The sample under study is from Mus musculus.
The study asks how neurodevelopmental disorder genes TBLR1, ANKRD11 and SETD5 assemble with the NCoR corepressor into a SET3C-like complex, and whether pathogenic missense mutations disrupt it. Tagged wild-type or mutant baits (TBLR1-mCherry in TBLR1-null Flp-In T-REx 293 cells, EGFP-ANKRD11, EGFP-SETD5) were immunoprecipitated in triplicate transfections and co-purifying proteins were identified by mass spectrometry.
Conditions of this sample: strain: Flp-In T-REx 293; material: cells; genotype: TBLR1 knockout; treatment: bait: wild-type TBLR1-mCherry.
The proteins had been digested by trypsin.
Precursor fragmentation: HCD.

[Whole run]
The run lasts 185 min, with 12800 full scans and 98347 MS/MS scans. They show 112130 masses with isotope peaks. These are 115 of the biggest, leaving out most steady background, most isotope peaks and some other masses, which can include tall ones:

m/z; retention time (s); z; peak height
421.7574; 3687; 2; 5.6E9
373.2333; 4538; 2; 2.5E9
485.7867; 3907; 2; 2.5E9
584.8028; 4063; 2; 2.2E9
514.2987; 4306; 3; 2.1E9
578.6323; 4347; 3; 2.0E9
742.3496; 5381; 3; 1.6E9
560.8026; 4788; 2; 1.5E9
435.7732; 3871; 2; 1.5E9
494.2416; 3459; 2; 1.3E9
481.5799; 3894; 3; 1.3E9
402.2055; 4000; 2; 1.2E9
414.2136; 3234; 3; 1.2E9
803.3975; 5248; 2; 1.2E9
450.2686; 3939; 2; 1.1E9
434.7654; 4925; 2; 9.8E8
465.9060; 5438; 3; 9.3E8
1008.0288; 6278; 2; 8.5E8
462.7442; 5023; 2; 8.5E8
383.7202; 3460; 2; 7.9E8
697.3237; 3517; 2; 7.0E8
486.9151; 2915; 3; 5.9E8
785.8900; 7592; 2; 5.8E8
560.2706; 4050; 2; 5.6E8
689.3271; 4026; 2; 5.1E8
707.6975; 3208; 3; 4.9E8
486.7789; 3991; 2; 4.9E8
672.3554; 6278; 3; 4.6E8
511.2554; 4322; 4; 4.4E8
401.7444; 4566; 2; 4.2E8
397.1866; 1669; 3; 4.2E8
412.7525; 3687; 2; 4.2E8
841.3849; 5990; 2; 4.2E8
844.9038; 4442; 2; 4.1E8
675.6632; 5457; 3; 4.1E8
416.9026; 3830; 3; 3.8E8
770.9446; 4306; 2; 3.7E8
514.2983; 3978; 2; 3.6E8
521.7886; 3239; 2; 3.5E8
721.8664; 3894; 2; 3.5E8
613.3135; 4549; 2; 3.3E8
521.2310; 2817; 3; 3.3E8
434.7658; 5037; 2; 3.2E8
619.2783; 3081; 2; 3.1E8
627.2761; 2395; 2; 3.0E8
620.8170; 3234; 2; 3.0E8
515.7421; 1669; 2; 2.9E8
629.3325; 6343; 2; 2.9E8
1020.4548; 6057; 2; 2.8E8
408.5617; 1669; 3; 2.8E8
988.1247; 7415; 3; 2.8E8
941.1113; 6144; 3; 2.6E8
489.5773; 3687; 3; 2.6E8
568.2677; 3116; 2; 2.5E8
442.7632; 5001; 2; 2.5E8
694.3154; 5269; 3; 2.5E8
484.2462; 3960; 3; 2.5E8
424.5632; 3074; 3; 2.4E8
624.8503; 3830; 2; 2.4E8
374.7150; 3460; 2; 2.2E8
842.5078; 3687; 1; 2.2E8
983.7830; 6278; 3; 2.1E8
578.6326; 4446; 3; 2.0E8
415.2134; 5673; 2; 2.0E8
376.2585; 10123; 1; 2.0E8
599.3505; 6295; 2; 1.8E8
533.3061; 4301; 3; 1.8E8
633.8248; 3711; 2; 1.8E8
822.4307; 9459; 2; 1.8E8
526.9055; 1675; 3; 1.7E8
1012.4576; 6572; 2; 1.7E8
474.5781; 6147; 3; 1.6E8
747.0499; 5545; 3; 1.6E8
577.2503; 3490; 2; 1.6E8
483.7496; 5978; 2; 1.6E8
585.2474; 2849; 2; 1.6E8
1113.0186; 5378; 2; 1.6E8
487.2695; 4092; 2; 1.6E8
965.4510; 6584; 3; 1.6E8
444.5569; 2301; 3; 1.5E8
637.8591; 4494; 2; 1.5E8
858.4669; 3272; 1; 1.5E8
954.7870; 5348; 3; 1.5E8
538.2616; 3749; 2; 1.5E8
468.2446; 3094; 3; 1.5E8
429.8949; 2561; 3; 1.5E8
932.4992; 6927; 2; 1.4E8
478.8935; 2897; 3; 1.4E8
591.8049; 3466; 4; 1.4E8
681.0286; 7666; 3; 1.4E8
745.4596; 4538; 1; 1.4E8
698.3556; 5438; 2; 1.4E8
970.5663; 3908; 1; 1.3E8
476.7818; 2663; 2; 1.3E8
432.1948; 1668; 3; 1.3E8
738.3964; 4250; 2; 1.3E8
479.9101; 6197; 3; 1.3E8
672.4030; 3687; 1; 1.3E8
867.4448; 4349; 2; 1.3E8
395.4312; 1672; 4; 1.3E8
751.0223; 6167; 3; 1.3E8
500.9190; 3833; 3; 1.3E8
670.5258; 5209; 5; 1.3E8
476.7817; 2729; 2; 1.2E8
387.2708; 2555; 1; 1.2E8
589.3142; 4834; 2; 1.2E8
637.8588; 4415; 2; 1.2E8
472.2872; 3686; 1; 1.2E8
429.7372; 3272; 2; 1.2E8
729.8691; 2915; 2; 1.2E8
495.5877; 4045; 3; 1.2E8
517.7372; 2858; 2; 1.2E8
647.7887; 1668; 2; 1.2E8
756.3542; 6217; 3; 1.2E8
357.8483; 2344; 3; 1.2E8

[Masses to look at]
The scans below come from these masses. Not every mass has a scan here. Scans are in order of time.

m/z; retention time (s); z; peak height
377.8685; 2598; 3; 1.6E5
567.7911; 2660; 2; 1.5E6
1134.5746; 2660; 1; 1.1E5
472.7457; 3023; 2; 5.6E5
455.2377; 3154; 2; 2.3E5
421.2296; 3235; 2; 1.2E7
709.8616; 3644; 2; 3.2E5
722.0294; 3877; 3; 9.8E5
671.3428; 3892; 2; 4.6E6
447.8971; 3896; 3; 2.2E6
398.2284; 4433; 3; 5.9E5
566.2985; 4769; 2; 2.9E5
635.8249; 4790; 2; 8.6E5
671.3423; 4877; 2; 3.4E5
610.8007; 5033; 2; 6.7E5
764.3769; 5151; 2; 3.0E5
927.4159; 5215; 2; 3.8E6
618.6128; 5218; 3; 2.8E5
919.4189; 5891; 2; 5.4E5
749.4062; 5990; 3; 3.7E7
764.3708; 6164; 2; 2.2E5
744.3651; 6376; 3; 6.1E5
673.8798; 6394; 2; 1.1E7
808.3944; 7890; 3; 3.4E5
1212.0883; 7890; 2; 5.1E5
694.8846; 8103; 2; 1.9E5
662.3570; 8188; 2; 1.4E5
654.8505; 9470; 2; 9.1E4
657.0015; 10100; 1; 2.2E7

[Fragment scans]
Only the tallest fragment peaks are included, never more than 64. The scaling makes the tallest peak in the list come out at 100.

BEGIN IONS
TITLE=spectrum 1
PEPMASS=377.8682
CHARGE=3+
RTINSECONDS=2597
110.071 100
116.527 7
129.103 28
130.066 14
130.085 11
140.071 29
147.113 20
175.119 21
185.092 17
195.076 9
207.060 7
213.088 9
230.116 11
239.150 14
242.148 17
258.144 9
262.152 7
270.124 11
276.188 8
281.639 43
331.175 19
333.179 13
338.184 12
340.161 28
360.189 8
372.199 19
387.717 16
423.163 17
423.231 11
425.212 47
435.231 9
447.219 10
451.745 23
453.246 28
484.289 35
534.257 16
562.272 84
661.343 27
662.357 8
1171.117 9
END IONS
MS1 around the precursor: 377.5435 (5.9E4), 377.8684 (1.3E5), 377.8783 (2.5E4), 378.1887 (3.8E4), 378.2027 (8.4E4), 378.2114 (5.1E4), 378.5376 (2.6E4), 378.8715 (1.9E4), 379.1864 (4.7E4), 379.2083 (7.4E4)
Top hit: QTGALVHSYR, probability 99%
Peak identities: imm(H) (110.071); y1+ (175.119); b2-NH3+ (213.088); b2+ (230.116); int(GAL) (242.148); y4++ (281.639); y5++ (331.175); y2+ (338.184); b4-H2O+ (340.161); y6++ (387.717); y7++ (423.231); y3+ (425.212); y8++ (451.745); b5-H2O+ (453.246); y4+ (562.272); y5+ (661.343)

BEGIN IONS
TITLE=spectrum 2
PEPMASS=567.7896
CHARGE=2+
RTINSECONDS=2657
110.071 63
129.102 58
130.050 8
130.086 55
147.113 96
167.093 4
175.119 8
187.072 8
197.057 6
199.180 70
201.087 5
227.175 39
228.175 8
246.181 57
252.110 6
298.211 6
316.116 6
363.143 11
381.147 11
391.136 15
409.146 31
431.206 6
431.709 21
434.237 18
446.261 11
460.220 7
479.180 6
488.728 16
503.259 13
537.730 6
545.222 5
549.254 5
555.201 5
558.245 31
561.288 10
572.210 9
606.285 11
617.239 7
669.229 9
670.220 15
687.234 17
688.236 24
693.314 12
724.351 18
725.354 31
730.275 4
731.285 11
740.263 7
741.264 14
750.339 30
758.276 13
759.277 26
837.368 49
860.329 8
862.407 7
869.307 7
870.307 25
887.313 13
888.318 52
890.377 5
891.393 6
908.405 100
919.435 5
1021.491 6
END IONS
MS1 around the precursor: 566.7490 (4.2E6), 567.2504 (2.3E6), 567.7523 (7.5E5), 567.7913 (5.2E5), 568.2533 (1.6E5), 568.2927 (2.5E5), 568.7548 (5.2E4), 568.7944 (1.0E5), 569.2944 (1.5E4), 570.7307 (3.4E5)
Top hit: LLASGSGDSTAR, probability 99%
Peak identities: y1+ (175.119); a2+ (199.180); b2+ (227.175); b3+ (298.211); y4+ (434.237); y5+ (549.254); y6+ (606.285); y7+ (693.314); y8+ (750.339); y9+ (837.368); y10-NH3+ (891.393); y10+ (908.405); y11+ (1021.491)

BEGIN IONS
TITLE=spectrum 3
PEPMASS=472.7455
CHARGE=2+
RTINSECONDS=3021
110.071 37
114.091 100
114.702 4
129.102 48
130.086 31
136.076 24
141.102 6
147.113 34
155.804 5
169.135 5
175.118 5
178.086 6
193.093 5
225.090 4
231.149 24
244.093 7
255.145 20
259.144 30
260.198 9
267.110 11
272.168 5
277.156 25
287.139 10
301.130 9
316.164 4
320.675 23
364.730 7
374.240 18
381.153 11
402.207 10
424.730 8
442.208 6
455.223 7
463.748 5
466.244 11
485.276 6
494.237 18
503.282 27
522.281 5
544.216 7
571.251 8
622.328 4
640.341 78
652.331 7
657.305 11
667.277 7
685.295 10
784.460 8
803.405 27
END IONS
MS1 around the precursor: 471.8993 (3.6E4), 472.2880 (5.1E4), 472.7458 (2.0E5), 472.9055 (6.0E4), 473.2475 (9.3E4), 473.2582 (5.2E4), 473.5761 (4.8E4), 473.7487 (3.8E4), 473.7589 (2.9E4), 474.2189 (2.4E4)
Top hit: (+42.01)-VYHENIK, probability 85%; alternatively anything else, probability 15%
Peak identities: imm(H) (110.071); a1+ (114.091); y1-H2O+ (129.102); y1-NH3+ (130.086); imm(Y) (136.076); y1+ (147.113); int(EN) (244.093); y2+ (260.198); int(HE) (267.110); a2+ (277.156); b2-H2O+ (287.139); int(YH) (301.130); y5++ (320.675); y3+ (374.240); int(HEN) (381.153); y6++ (402.207); b3+ (442.208); y4-H2O+ (485.276); int(HENI) (494.237); y4+ (503.282); int(YHEN) (544.216); b4+ (571.251); y5-H2O+ (622.328); y5+ (640.341); b5-H2O+ (667.277); b5+ (685.295); y6+ (803.405)

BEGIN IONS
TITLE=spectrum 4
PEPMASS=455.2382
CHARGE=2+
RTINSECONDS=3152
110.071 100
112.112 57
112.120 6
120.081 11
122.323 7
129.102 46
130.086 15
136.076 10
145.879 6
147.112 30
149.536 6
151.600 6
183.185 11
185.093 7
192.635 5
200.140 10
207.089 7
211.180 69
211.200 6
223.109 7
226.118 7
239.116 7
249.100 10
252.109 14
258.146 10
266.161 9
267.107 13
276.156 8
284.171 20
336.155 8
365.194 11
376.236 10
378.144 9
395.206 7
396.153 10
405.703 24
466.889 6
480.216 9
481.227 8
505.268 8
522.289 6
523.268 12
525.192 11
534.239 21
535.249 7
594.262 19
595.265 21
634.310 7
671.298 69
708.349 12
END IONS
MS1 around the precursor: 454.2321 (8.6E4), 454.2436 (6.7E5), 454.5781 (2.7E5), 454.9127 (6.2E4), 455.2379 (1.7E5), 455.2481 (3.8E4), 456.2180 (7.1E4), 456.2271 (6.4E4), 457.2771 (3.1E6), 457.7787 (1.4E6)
Top hit: (+26.02)-VLHEEEK, probability 55%; alternatively anything else, probability 45%
Peak identities: imm(H) (110.071); y1-H2O+ (129.102); y1-NH3+ (130.086); y1+ (147.112); a2+ (211.180); int(HE-CO) (239.116); int(HE-H2O) (249.100); y2-H2O+ (258.146); int(HE) (267.107); y2+ (276.156); y5++ (336.155); b3+ (376.236); int(HEE) (396.153); b4+ (505.268); int(HEEE) (525.192); y4+ (534.239); b5+ (634.310); y5+ (671.298)

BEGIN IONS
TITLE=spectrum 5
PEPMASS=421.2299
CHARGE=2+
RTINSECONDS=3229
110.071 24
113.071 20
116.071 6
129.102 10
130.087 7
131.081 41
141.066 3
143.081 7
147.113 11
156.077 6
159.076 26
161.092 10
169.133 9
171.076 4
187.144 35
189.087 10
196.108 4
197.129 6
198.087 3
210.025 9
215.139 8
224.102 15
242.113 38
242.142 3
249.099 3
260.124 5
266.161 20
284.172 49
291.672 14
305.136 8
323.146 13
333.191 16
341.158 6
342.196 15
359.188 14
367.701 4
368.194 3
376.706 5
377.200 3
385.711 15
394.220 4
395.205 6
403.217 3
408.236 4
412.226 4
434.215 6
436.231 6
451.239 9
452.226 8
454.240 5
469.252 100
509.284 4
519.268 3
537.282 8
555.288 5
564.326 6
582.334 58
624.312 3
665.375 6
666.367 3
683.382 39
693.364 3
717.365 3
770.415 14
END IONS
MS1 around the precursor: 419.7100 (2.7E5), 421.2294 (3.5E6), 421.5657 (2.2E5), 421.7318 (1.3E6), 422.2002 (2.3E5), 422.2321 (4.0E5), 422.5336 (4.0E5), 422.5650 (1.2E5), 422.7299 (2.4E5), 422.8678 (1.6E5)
Top hit: ASTLGQHK, probability 99%
Peak identities: imm(H) (110.071); y1-H2O+ (129.102); y1-NH3+ (130.087); a2+ (131.081); b2-H2O+ (141.066); y1+ (147.113); b2+ (159.076); int(ST-CO) (161.092); int(ST-H2O) (171.076); int(TL-CO) (187.144); int(ST) (189.087); int(TL-H2O) (197.129); int(TL) (215.139); b3-H2O+ (242.113); b3+ (260.124); y2-H2O+ (266.161); y2+ (284.172); y5++ (291.672); int(GQH) (323.146); y6-H2O++ (333.191); y6++ (342.196); y7-H2O++ (376.706); y7-NH3++ (377.200); y7++ (385.711); y3-H2O+ (394.220); y3-NH3+ (395.205); y3+ (412.226); int(LGQH) (436.231); y4-H2O+ (451.239); y4-NH3+ (452.226); y4+ (469.252); y5+ (582.334); y6-H2O+ (665.375); y6+ (683.382); y7+ (770.415)

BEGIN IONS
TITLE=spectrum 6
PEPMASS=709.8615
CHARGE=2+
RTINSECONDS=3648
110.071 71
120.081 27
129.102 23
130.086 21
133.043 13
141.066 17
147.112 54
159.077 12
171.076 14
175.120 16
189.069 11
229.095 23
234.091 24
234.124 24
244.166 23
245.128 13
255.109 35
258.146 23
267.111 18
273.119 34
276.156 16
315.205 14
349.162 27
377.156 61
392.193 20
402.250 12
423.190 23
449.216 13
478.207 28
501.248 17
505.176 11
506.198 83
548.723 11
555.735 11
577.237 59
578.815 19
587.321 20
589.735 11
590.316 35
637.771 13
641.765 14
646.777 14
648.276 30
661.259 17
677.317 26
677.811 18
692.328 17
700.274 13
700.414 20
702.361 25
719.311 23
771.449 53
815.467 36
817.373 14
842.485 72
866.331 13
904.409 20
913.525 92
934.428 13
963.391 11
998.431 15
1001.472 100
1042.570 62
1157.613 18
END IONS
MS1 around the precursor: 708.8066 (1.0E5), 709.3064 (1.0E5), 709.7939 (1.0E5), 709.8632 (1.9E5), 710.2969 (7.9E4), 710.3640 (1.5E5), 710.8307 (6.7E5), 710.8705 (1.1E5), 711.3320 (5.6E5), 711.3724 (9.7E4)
Top hit: (-17.03)-QQHEAAALNAVQR, probability 99%
Peak identities: imm(H) (110.071); y1+ (175.120); int(HE) (267.111); a3+ (349.162); b3+ (377.156); y3+ (402.250); a4+ (478.207); b4+ (506.198); b5+ (577.237); y5+ (587.321); y11++ (590.316); b6+ (648.276); y6+ (700.414); b7+ (719.311); y7+ (771.449); y8+ (842.485); y9+ (913.525); y10+ (1042.570)
Likely interfering peptide: C(+57.02)TGGEVGATSALAPK [z=2] - y1+ (147.112); y2+ (244.166); y3+ (315.205); b5+ (505.176); b7+ (661.259); y9+ (815.467); y13+ (1157.613)

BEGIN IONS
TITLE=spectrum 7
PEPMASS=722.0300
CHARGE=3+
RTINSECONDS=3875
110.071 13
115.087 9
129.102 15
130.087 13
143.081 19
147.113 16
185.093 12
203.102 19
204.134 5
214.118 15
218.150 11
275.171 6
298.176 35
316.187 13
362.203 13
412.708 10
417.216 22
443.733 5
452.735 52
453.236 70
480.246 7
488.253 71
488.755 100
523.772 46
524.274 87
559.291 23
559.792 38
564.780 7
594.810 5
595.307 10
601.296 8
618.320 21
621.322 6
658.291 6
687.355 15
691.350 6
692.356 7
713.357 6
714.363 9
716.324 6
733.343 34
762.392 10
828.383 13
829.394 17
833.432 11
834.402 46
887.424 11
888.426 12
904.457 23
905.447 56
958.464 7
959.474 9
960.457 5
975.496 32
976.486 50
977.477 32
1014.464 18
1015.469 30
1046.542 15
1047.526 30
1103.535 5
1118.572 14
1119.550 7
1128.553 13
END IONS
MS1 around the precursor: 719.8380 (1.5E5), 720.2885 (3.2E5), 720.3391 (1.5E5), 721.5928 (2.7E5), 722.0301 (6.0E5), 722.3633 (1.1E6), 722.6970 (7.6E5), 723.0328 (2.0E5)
Top hit: TLLTDSATTARELC(+57.02)NALADK, probability 75%; alternatively anything else, probability 25%
Peak identities: y1-H2O+ (129.102); y1-NH3+ (130.087); y1+ (147.113); y8-H2O++ (443.733); y8++ (452.735); y10++ (595.307); b13++ (687.355); y8-NH3+ (887.424); y8-NH3+ M+1 (888.426); b9+ (904.457); b10+ (975.496); y9-H2O+ (1015.469)
Likely interfering peptide: TTIIWDAHTGEAK [z=2] - b2+ (203.102); y2+ (218.150); b3+ (316.187); y7+ (713.357); y8+ (828.383); y9+ (1014.464)

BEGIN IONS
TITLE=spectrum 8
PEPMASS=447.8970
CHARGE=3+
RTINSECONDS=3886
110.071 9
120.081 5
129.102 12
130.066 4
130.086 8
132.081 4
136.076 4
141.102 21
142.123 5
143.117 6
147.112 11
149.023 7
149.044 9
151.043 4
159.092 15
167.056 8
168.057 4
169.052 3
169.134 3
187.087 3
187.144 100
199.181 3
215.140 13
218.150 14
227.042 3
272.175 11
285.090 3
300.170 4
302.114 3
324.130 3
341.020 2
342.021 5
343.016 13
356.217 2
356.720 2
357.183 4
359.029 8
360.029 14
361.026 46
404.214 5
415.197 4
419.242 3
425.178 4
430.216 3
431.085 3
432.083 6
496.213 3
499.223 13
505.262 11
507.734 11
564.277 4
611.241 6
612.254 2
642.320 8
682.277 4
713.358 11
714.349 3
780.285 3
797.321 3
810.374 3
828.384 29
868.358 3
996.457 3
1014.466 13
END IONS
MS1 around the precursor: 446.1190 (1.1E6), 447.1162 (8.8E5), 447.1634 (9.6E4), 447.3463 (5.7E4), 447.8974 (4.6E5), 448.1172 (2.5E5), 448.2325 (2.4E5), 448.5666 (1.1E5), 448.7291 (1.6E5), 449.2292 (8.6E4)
Top hit: TIIWDAHTGEAK, probability 99%
Peak identities: imm(H) (110.071); y1-H2O+ (129.102); y1-NH3+ (130.086); y1+ (147.112); imm(W) (159.092); a2+ (187.144); b2+ (215.140); y2+ (218.150); int(IW-CO) (272.175); int(IW) (300.170); int(WD) (302.114); int(DAH) (324.130); y7++ (357.183); y4+ (404.214); int(IWD) (415.197); int(DAHT) (425.178); y9-NH3++ (499.223); y5+ (505.262); y9++ (507.734); y10++ (564.277); y6+ (642.320); y7+ (713.358); y8-H2O+ (810.374); y8+ (828.384); y9-H2O+ (996.457); y9+ (1014.466)

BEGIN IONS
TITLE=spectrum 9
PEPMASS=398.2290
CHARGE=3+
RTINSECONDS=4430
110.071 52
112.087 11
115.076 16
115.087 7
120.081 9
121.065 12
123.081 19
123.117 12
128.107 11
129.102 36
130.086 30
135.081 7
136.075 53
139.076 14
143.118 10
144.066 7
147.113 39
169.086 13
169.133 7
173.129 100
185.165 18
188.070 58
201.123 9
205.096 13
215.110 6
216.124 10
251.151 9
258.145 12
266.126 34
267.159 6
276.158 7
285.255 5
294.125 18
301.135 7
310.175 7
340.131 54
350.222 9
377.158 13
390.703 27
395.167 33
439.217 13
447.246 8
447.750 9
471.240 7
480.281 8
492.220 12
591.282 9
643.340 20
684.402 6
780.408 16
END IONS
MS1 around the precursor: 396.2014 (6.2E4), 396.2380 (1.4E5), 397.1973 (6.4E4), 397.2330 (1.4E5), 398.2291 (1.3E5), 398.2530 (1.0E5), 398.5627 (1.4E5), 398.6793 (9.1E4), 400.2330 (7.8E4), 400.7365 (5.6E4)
Top hit: SLVLHYGLYK, probability 99%
Peak identities: imm(H) (110.071); y1-H2O+ (129.102); y1-NH3+ (130.086); imm(Y) (136.075); y1+ (147.113); a2+ (173.129); b2+ (201.123); y2+ (310.175); y6++ (390.703); y7++ (447.246); y7++ M+1 (447.750); y4+ (480.281); y5+ (643.340); y6+ (780.408)

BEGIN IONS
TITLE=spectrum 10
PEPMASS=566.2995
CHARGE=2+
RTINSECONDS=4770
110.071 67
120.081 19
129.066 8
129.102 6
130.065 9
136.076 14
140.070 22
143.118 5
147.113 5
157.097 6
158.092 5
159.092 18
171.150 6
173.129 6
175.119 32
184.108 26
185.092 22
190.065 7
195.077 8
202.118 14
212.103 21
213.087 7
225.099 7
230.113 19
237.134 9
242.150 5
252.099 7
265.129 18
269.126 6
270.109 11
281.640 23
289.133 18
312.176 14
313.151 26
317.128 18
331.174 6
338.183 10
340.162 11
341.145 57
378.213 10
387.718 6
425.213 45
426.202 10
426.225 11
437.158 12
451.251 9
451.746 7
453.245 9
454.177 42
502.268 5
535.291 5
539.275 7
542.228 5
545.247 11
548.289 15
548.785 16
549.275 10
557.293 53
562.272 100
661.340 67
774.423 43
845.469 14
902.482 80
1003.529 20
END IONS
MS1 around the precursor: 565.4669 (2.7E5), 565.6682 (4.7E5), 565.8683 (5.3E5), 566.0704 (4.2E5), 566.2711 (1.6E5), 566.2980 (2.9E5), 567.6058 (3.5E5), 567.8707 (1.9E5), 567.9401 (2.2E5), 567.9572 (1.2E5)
The same neutral mass as scan 1, in a different charge state, but 36 min later. Shared peaks include scan 1's y1+, y2+, y3+, y4+, y5+, y5++, y6++ and y8++.
Top hit: QTGALVHSYR, probability 99%
Peak identities: imm(H) (110.071); int(GA) (129.066); imm(Y) (136.076); y1-NH3+ (158.092); y1+ (175.119); a2+ (202.118); b2-H2O+ (212.103); b2-NH3+ (213.087); int(HS) (225.099); b2+ (230.113); int(VH) (237.134); int(GAL) (242.150); b3-H2O+ (269.126); b3-NH3+ (270.109); y5++ (331.174); y2+ (338.183); b4-H2O+ (340.162); b4-NH3+ (341.145); y6++ (387.718); y3+ (425.213); y8++ (451.746); b5-H2O+ (453.245); y9++ (502.268); y4-NH3+ (545.247); p-H2O++ (557.293); y4+ (562.272); y5+ (661.340); y6+ (774.423); y7+ (845.469); y8+ (902.482); y9+ (1003.529)

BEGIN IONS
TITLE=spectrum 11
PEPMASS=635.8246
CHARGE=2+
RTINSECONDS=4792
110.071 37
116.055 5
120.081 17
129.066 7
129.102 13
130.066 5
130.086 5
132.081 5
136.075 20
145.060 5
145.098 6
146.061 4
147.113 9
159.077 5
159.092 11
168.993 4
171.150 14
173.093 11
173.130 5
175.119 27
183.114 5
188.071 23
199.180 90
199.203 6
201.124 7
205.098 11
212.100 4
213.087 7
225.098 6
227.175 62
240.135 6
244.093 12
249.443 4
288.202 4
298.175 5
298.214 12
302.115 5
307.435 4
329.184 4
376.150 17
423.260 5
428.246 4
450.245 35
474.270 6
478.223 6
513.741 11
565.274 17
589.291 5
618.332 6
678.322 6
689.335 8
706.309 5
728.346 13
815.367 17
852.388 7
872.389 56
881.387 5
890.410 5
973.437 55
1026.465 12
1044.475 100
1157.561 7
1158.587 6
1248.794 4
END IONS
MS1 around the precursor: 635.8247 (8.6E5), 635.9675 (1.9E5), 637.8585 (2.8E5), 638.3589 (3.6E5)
Top hit: LLATGSYDGFAR, probability 99%
Peak identities: imm(F) (120.081); imm(Y) (136.075); int(GS) (145.060); int(AT-CO) (145.098); int(TG) (159.077); int(AT) (173.093); y1+ (175.119); a2+ (199.180); int(GF) (205.098); b2+ (227.175); b3+ (298.214); y4+ (450.245); y10-H2O++ (513.741); y5+ (565.274); y7+ (815.367); y8+ (872.389); y9+ (973.437); y10-H2O+ (1026.465); y10+ (1044.475); y11+ (1157.561)

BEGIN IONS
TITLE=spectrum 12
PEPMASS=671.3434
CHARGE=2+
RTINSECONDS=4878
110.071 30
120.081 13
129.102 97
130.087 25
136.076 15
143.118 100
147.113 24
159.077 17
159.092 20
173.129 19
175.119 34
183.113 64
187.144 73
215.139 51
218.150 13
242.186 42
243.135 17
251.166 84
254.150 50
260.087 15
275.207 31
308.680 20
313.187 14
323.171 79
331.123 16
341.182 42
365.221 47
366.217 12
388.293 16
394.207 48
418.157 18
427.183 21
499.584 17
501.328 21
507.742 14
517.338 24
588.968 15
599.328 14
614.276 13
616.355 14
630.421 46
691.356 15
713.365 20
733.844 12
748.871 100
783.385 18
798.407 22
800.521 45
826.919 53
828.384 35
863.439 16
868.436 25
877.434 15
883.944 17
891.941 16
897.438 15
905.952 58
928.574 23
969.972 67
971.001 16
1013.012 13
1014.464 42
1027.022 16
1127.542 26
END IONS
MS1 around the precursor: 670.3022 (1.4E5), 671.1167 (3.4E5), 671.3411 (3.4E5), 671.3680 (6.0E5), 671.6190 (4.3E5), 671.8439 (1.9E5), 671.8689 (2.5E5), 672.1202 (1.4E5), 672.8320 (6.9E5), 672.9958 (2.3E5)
The same neutral mass as scan 8, in a different charge state, but 17 min later. The peaks in common include scan 8's b2+, y1+, y2+, y7+, y8+, y9+ and y9++.
Top hit: TIIWDAHTGEAK, probability 99%
Peak identities: imm(H) (110.071); y1-H2O+ (129.102); y1-NH3+ (130.087); y1+ (147.113); imm(W) (159.092); a2+ (187.144); b2+ (215.139); y2+ (218.150); y9++ (507.742); y7+ (713.365); y8+ (828.384); y9+ (1014.464); y10+ (1127.542)

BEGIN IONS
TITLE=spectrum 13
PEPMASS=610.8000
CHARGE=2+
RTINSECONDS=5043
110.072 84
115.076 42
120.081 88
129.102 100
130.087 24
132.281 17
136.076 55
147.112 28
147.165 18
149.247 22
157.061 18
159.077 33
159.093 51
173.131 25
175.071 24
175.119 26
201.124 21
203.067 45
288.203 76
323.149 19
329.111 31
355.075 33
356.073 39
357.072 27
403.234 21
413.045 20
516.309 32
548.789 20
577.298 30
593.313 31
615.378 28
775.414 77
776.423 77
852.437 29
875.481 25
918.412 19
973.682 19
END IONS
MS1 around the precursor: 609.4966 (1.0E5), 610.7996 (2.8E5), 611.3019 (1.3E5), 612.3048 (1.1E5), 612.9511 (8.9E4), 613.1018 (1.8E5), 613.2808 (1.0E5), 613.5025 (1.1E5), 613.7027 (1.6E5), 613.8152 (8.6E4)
Top hit: SDGSVC(+57.02)VLDLR, probability 99%
Peak identities: a2+ (175.071); y1+ (175.119); b2+ (203.067); y2+ (288.203); b4-H2O+ (329.111); y3+ (403.234); y4+ (516.309); y5+ (615.378); y6+ (775.414); y6+ M+1 (776.423)

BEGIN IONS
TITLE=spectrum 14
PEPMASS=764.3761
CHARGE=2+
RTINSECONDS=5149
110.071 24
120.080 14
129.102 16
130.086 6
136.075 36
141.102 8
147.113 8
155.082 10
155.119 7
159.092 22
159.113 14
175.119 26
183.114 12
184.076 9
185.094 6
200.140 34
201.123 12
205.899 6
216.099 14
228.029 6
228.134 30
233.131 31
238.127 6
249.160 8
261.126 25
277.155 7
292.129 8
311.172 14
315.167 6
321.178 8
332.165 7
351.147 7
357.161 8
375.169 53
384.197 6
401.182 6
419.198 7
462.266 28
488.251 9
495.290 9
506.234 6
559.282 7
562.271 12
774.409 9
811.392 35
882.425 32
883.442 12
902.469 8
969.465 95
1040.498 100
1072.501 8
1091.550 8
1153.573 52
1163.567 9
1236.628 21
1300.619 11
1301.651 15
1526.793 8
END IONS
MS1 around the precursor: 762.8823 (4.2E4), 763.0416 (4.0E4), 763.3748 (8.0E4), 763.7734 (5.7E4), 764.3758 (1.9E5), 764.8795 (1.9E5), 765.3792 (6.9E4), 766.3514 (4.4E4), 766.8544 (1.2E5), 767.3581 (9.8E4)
Top hit: NLM(+15.99)LASASFDSTVR, probability 50%; alternatively NIM(+15.99)LASASFDSTVR, probability 50%
The I/L forms fit the peaks equally well.
Peak identities under the best match: imm(F) (120.080); y1+ (175.119); int(TV-H2O) (183.114); a2+ (200.140); int(TV) (201.123); b2+ (228.134); int(LM(+15.99)-CO) (233.131); int(LM(+15.99)) (261.126); b3-CH4SO+ (311.172); int(M(+15.99)LA) (332.165); b3-H2O+ (357.161); b3+ (375.169); int(M(+15.99)LAS) (419.198); y4+ (462.266); b4+ (488.251); b5-CH4SO+ (495.290); b5+ (559.282); y7+ (811.392); y8+ (882.425); y9+ (969.465); y10+ (1040.498); y11+ (1153.573); y12+ (1300.619)

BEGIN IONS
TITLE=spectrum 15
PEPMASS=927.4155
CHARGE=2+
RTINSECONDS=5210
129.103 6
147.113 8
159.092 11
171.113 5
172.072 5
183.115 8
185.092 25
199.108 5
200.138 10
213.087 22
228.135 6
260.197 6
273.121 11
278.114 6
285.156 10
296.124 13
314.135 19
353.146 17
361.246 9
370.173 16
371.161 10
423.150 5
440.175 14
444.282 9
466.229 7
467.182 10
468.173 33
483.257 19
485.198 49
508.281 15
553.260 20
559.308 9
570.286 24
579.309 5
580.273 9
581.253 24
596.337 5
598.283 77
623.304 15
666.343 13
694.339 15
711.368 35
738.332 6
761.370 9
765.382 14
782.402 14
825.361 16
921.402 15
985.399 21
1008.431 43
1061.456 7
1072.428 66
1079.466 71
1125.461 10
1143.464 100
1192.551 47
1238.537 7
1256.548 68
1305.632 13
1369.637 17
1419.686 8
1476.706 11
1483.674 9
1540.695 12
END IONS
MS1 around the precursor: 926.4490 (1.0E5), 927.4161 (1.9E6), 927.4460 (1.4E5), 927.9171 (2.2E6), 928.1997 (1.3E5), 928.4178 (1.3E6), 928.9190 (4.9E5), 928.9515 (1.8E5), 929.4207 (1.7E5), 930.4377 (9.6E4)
Top hit: DPTGNLLASC(+57.02)SDDM(+15.99)TLK, probability 99%
Peak identities: y1-H2O+ (129.103); y1+ (147.113); int(PT-CO) (171.113); int(GN) (172.072); a2+ (185.092); int(PT) (199.108); int(NL-CO) (200.138); b2+ (213.087); int(NL) (228.135); y2+ (260.197); int(TGN) (273.121); int(GNL) (285.156); b3-H2O+ (296.124); b3+ (314.135); b4-H2O+ (353.146); y3+ (361.246); int(PTGN) (370.173); y4-CH4SO+ (444.282); b5-NH3+ (468.173); int(PTGNL) (483.257); b5+ (485.198); y4+ (508.281); y5-CH4SO+ (559.308); a6+ (570.286); b6-H2O+ (580.273); b6-NH3+ (581.253); int(PTGNLL) (596.337); b6+ (598.283); y5+ (623.304); b7-NH3+ (694.339); b7+ (711.368); y6+ (738.332); y7-CH4SO+ (761.370); b8-NH3+ (765.382); b8+ (782.402); y7+ (825.361); y8-CH4SO+ (921.402); y8+ (985.399); y9-CH4SO+ (1008.431); y9+ (1072.428); y10-CH4SO+ (1079.466); y10-H2O+ (1125.461); y10+ (1143.464); y11-CH4SO+ (1192.551); y11-H2O+ (1238.537); y11+ (1256.548); y12-CH4SO+ (1305.632); y12+ (1369.637); y13-CH4SO+ (1419.686); y14-CH4SO+ (1476.706); y13+ (1483.674); y14+ (1540.695)

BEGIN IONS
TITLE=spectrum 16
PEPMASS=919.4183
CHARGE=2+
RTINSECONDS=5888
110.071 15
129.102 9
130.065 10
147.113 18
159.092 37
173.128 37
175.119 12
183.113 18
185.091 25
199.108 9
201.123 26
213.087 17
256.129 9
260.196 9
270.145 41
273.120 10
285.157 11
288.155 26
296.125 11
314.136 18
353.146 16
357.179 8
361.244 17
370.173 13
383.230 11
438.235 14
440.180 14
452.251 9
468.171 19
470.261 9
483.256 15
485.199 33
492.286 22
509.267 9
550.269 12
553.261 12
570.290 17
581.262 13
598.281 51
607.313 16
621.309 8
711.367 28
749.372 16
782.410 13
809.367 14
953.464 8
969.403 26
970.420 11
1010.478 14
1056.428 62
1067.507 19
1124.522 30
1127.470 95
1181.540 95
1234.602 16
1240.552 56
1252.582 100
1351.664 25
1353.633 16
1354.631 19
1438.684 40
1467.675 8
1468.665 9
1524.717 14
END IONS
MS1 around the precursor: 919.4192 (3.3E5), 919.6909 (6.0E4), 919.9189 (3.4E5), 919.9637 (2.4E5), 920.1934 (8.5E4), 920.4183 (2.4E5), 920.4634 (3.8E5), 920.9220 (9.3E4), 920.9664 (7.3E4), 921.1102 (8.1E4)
Against scan 15, this peptide measures about 15.99 Da lighter. Recurring here: that scan's b3+, b5+, b6+, b7+, b8+, y1+, y2+ and y3+. Moved by the same mass: that scan's y4+ to 492.286, y5+ to 607.313, y7+ to 809.367, y8+ to 969.403, y9+ to 1056.428.
Top hit: DPTGNLLASC(+57.02)SDDMTLK, probability 99%
Peak identities: y1-H2O+ (129.102); y1+ (147.113); a2+ (185.091); int(PT) (199.108); b2+ (213.087); int(PTG) (256.129); y2+ (260.196); int(TGN) (273.120); int(GNL) (285.157); b3-H2O+ (296.125); b3+ (314.136); b4-H2O+ (353.146); y3+ (361.244); int(PTGN) (370.173); b5-NH3+ (468.171); int(PTGNL) (483.256); b5+ (485.199); y4+ (492.286); a6+ (570.290); b6-NH3+ (581.262); b6+ (598.281); y5+ (607.313); b7+ (711.367); b8+ (782.410); y7+ (809.367); y8+ (969.403); y9+ (1056.428); y10+ (1127.470); y11+ (1240.552); y12+ (1353.633); y12+ M+1 (1354.631); y13+ (1467.675); y14+ (1524.717)

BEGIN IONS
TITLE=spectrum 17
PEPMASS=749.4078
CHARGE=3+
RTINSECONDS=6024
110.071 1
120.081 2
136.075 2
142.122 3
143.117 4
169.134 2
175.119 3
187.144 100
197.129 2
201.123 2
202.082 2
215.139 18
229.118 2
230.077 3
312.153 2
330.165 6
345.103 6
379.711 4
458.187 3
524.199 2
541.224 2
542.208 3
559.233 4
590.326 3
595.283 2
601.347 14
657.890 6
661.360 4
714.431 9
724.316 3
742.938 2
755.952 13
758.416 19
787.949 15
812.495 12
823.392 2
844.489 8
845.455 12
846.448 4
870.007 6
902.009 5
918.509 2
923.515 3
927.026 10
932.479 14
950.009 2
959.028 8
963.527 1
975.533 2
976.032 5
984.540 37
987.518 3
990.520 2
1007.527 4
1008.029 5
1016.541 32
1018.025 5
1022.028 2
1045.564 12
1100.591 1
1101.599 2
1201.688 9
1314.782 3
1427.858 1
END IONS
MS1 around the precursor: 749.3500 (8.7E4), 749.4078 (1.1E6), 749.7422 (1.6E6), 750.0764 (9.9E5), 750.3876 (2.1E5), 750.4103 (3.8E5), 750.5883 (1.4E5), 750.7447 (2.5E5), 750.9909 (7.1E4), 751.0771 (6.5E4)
Top hit: not identified

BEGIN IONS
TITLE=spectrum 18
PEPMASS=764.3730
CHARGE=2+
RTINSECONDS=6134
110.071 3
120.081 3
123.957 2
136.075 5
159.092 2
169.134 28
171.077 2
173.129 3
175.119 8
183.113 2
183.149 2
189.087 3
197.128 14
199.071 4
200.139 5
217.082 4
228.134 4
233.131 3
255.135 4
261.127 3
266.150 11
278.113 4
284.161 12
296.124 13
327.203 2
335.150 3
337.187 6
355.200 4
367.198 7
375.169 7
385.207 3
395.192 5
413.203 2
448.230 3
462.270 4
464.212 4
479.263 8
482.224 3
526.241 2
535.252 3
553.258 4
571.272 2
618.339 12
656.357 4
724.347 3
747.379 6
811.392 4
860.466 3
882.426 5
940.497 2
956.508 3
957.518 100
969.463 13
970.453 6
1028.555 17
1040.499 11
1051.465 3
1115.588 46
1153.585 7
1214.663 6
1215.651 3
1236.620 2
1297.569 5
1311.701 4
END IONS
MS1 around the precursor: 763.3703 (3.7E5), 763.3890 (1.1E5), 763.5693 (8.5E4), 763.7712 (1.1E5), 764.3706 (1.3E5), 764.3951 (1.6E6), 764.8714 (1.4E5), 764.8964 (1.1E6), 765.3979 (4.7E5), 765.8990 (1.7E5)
Top hit: NLM(+15.99)LASASFDSTVR, probability 45%; alternatively NIM(+15.99)LASASFDSTVR, probability 45%
The I/L forms fit the peaks equally well.
Peak identities under the best match: imm(F) (120.081); y1+ (175.119); a2+ (200.139); b2+ (228.134); b3+ (375.169); y4+ (462.270); y7+ (811.392); y8+ (882.426); y9+ (969.463); y10+ (1040.499); y11+ (1153.585); y12-CH4SO+ (1236.620)

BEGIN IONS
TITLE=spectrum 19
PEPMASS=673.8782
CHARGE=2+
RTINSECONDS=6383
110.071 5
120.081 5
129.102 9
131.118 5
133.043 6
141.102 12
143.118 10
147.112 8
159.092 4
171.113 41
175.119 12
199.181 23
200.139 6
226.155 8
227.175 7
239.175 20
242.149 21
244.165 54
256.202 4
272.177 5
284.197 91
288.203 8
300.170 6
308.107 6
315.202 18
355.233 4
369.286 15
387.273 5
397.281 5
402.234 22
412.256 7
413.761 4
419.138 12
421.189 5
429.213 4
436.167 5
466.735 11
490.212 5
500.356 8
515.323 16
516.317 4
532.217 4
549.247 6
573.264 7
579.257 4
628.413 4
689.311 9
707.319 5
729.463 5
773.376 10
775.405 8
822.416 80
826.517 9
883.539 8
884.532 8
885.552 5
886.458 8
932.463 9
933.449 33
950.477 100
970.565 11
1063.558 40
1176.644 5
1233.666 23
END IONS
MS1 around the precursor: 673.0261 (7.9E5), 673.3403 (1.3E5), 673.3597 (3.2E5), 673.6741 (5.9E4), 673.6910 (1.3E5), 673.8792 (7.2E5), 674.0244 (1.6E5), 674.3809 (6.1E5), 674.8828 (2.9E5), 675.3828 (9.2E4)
Top hit: IGLIQFC(+57.02)LSAPK, probability 99%
Peak identities: imm(F) (120.081); y1-H2O+ (129.102); imm(C(cam)) (133.043); a2+ (143.118); y1+ (147.112); b2+ (171.113); int(LI-CO) (199.181); y2-H2O+ (226.155); int(LI) (227.175); int(IQ) (242.149); y2+ (244.165); a3+ (256.202); b3+ (284.197); int(FC(+57.02)) (308.107); y3+ (315.202); int(LIQ) (355.233); a4+ (369.286); b4+ (397.281); y4+ (402.234); int(GLIQ) (412.256); int(FC(+57.02)L) (421.189); int(QFC(+57.02)) (436.167); y8-H2O++ (466.735); y5+ (515.323); int(IQFC(+57.02)) (549.247); y7+ (822.416); y8-H2O+ (932.463); y8-NH3+ (933.449); y8+ (950.477); y9+ (1063.558); y10+ (1176.644); y11+ (1233.666)

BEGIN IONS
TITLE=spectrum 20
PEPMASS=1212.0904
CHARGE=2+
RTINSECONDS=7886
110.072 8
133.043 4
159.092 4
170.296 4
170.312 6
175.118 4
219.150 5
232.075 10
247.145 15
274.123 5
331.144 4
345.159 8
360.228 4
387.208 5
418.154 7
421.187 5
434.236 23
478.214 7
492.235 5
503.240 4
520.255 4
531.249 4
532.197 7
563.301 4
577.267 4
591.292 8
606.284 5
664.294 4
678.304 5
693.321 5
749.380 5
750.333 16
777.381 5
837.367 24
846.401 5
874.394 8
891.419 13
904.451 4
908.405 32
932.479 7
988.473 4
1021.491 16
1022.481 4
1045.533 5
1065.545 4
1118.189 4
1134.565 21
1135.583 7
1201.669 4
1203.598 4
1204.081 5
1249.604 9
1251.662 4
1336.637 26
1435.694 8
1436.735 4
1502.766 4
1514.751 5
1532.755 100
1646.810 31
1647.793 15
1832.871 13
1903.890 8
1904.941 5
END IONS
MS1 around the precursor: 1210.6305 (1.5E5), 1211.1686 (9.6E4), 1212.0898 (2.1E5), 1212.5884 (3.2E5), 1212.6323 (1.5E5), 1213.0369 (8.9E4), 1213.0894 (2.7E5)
Compared with scan 2, this peptide measures about 1288.60 Da heavier. Recurring here: that scan's y1+, y4+, y6+, y7+, y8+, y9+, y10+ and y11+.
Top hit: VFIC(+57.02)AWNPVSDLLASGSGDSTAR, probability 99%
Peak identities: imm(C(cam)) (133.043); imm(W) (159.092); y1+ (175.118); a2+ (219.150); int(C(+57.02)A) (232.075); b2+ (247.145); int(IC(+57.02)) (274.123); int(IC(+57.02)A) (345.159); b3+ (360.228); int(C(+57.02)AW) (418.154); y4+ (434.236); b4+ (520.255); y5-H2O+ (531.249); int(C(+57.02)AWN) (532.197); a5+ (563.301); b5+ (591.292); y6+ (606.284); y7+ (693.321); a6+ (749.380); y8+ (750.333); b6+ (777.381); y9+ (837.367); b7-NH3+ (874.394); b7+ (891.419); y10+ (908.405); b8+ (988.473); y11+ (1021.491); y12+ (1134.565); y13+ (1249.604); y14+ (1336.637); y15+ (1435.694); y16-H2O+ (1514.751); y16+ (1532.755); y17+ (1646.810); y18+ (1832.871); y19+ (1903.890)

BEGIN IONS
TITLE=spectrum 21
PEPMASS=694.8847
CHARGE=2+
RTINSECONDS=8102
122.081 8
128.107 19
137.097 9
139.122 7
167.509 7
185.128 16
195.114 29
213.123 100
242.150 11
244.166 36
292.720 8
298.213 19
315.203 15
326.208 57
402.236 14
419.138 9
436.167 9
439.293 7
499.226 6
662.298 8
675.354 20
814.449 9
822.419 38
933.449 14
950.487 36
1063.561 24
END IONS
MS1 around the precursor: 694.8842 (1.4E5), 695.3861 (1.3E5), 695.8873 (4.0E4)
Against scan 19, the neutral mass is about 42.01 Da heavier. The peaks in common include that scan's y2+, y3+, y4+, y7+, y8+ and y9+. Moved by the same mass: scan 19's b2+ to 213.123, b3+ to 326.208, b4+ to 439.293.
Top hit: (+42.01)-IGLIQFC(+57.02)LSAPK, probability 85%; alternatively anything else, probability 15%
Peak identities: a1+ (128.107); a2+ (185.128); b2-H2O+ (195.114); b2+ (213.123); int(IQ) (242.150); y2+ (244.166); a3+ (298.213); y3+ (315.203); b3+ (326.208); y4+ (402.236); int(QFC(+57.02)) (436.167); b4+ (439.293); y6+ (675.354); y7+ (822.419); y8-NH3+ (933.449); y8+ (950.487); y9+ (1063.561)

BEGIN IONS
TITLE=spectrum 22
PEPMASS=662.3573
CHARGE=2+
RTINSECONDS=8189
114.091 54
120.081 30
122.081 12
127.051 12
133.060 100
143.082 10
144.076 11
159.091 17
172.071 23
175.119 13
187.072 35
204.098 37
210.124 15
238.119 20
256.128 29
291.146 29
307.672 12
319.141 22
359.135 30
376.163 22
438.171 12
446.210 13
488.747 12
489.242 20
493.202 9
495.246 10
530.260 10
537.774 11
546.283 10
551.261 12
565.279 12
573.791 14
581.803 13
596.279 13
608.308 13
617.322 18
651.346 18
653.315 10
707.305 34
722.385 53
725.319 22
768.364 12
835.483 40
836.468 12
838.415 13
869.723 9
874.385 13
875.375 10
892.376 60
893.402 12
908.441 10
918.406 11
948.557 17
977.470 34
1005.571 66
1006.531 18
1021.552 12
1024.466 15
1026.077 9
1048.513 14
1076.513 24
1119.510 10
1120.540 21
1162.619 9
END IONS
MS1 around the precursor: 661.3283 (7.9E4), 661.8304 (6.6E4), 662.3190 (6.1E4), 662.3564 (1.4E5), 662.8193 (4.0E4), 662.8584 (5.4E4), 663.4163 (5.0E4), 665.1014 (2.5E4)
Top hit: (+57.02)-NFGLIASFLER, probability 85%; alternatively anything else, probability 15%
Peak identities: imm(F) (120.081); a1+ (144.076); b1+ (172.071); y1+ (175.119); a2+ (291.146); b2+ (319.141); b3-NH3+ (359.135); b3+ (376.163); b4+ (489.242); y5+ (651.346); y6+ (722.385); y7+ (835.483); y8+ (948.557); y9+ (1005.571)

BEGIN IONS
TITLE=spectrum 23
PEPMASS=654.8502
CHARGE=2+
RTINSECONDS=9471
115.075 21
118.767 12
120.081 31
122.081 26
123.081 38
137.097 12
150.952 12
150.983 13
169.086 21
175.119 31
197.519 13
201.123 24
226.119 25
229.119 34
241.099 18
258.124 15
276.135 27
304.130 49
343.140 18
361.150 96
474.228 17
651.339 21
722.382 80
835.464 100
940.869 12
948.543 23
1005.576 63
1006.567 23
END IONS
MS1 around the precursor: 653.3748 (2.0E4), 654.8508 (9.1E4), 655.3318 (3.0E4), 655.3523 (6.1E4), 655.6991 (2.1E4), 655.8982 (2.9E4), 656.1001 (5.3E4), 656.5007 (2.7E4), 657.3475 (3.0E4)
Relative to scan 22, this peptide measures about 15.01 Da lighter. The peaks in common include scan 22's y1+, y5+, y6+, y7+, y8+ and y9+. Moved by the same mass: scan 22's b2+ to 304.130, b3+ to 361.150, b4+ to 474.228.
Top hit: (+42.01)-NFGLIASFLER, probability 85%; alternatively anything else, probability 15%
Peak identities: imm(F) (120.081); y1+ (175.119); a2+ (276.135); b2+ (304.130); b3-H2O+ (343.140); b3+ (361.150); b4+ (474.228); y5+ (651.339); y6+ (722.382); y7+ (835.464); y8+ (948.543); y9+ (1005.576)

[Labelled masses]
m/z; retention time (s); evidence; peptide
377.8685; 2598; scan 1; QTGALVHSYR
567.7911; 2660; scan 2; LLASGSGDSTAR
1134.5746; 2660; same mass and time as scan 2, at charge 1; LLASGSGDSTAR
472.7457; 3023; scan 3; (+42.01)-VYHENIK
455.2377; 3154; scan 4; (+26.02)-VLHEEEK (uncertain)
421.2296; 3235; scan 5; ASTLGQHK
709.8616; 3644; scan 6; (-17.03)-QQHEAAALNAVQR
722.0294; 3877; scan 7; TLLTDSATTARELC(+57.02)NALADK (uncertain)
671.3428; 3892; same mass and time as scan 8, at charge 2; TIIWDAHTGEAK
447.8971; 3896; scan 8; TIIWDAHTGEAK
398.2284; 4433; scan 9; SLVLHYGLYK
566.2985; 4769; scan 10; QTGALVHSYR
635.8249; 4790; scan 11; LLATGSYDGFAR
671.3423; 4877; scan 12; TIIWDAHTGEAK
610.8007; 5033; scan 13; SDGSVC(+57.02)VLDLR
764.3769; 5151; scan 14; NLM(+15.99)LASASFDSTVR (I or L uncertain)
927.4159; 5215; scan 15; DPTGNLLASC(+57.02)SDDM(+15.99)TLK
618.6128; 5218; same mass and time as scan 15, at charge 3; DPTGNLLASC(+57.02)SDDM(+15.99)TLK
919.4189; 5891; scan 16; DPTGNLLASC(+57.02)SDDMTLK
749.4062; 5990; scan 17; unassigned
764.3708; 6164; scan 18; NLM(+15.99)LASASFDSTVR (I or L uncertain)
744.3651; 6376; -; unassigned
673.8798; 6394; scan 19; IGLIQFC(+57.02)LSAPK
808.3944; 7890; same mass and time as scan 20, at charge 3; VFIC(+57.02)AWNPVSDLLASGSGDSTAR
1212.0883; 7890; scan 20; VFIC(+57.02)AWNPVSDLLASGSGDSTAR
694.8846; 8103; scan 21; (+42.01)-IGLIQFC(+57.02)LSAPK
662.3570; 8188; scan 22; (+57.02)-NFGLIASFLER
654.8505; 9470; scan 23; (+42.01)-NFGLIASFLER
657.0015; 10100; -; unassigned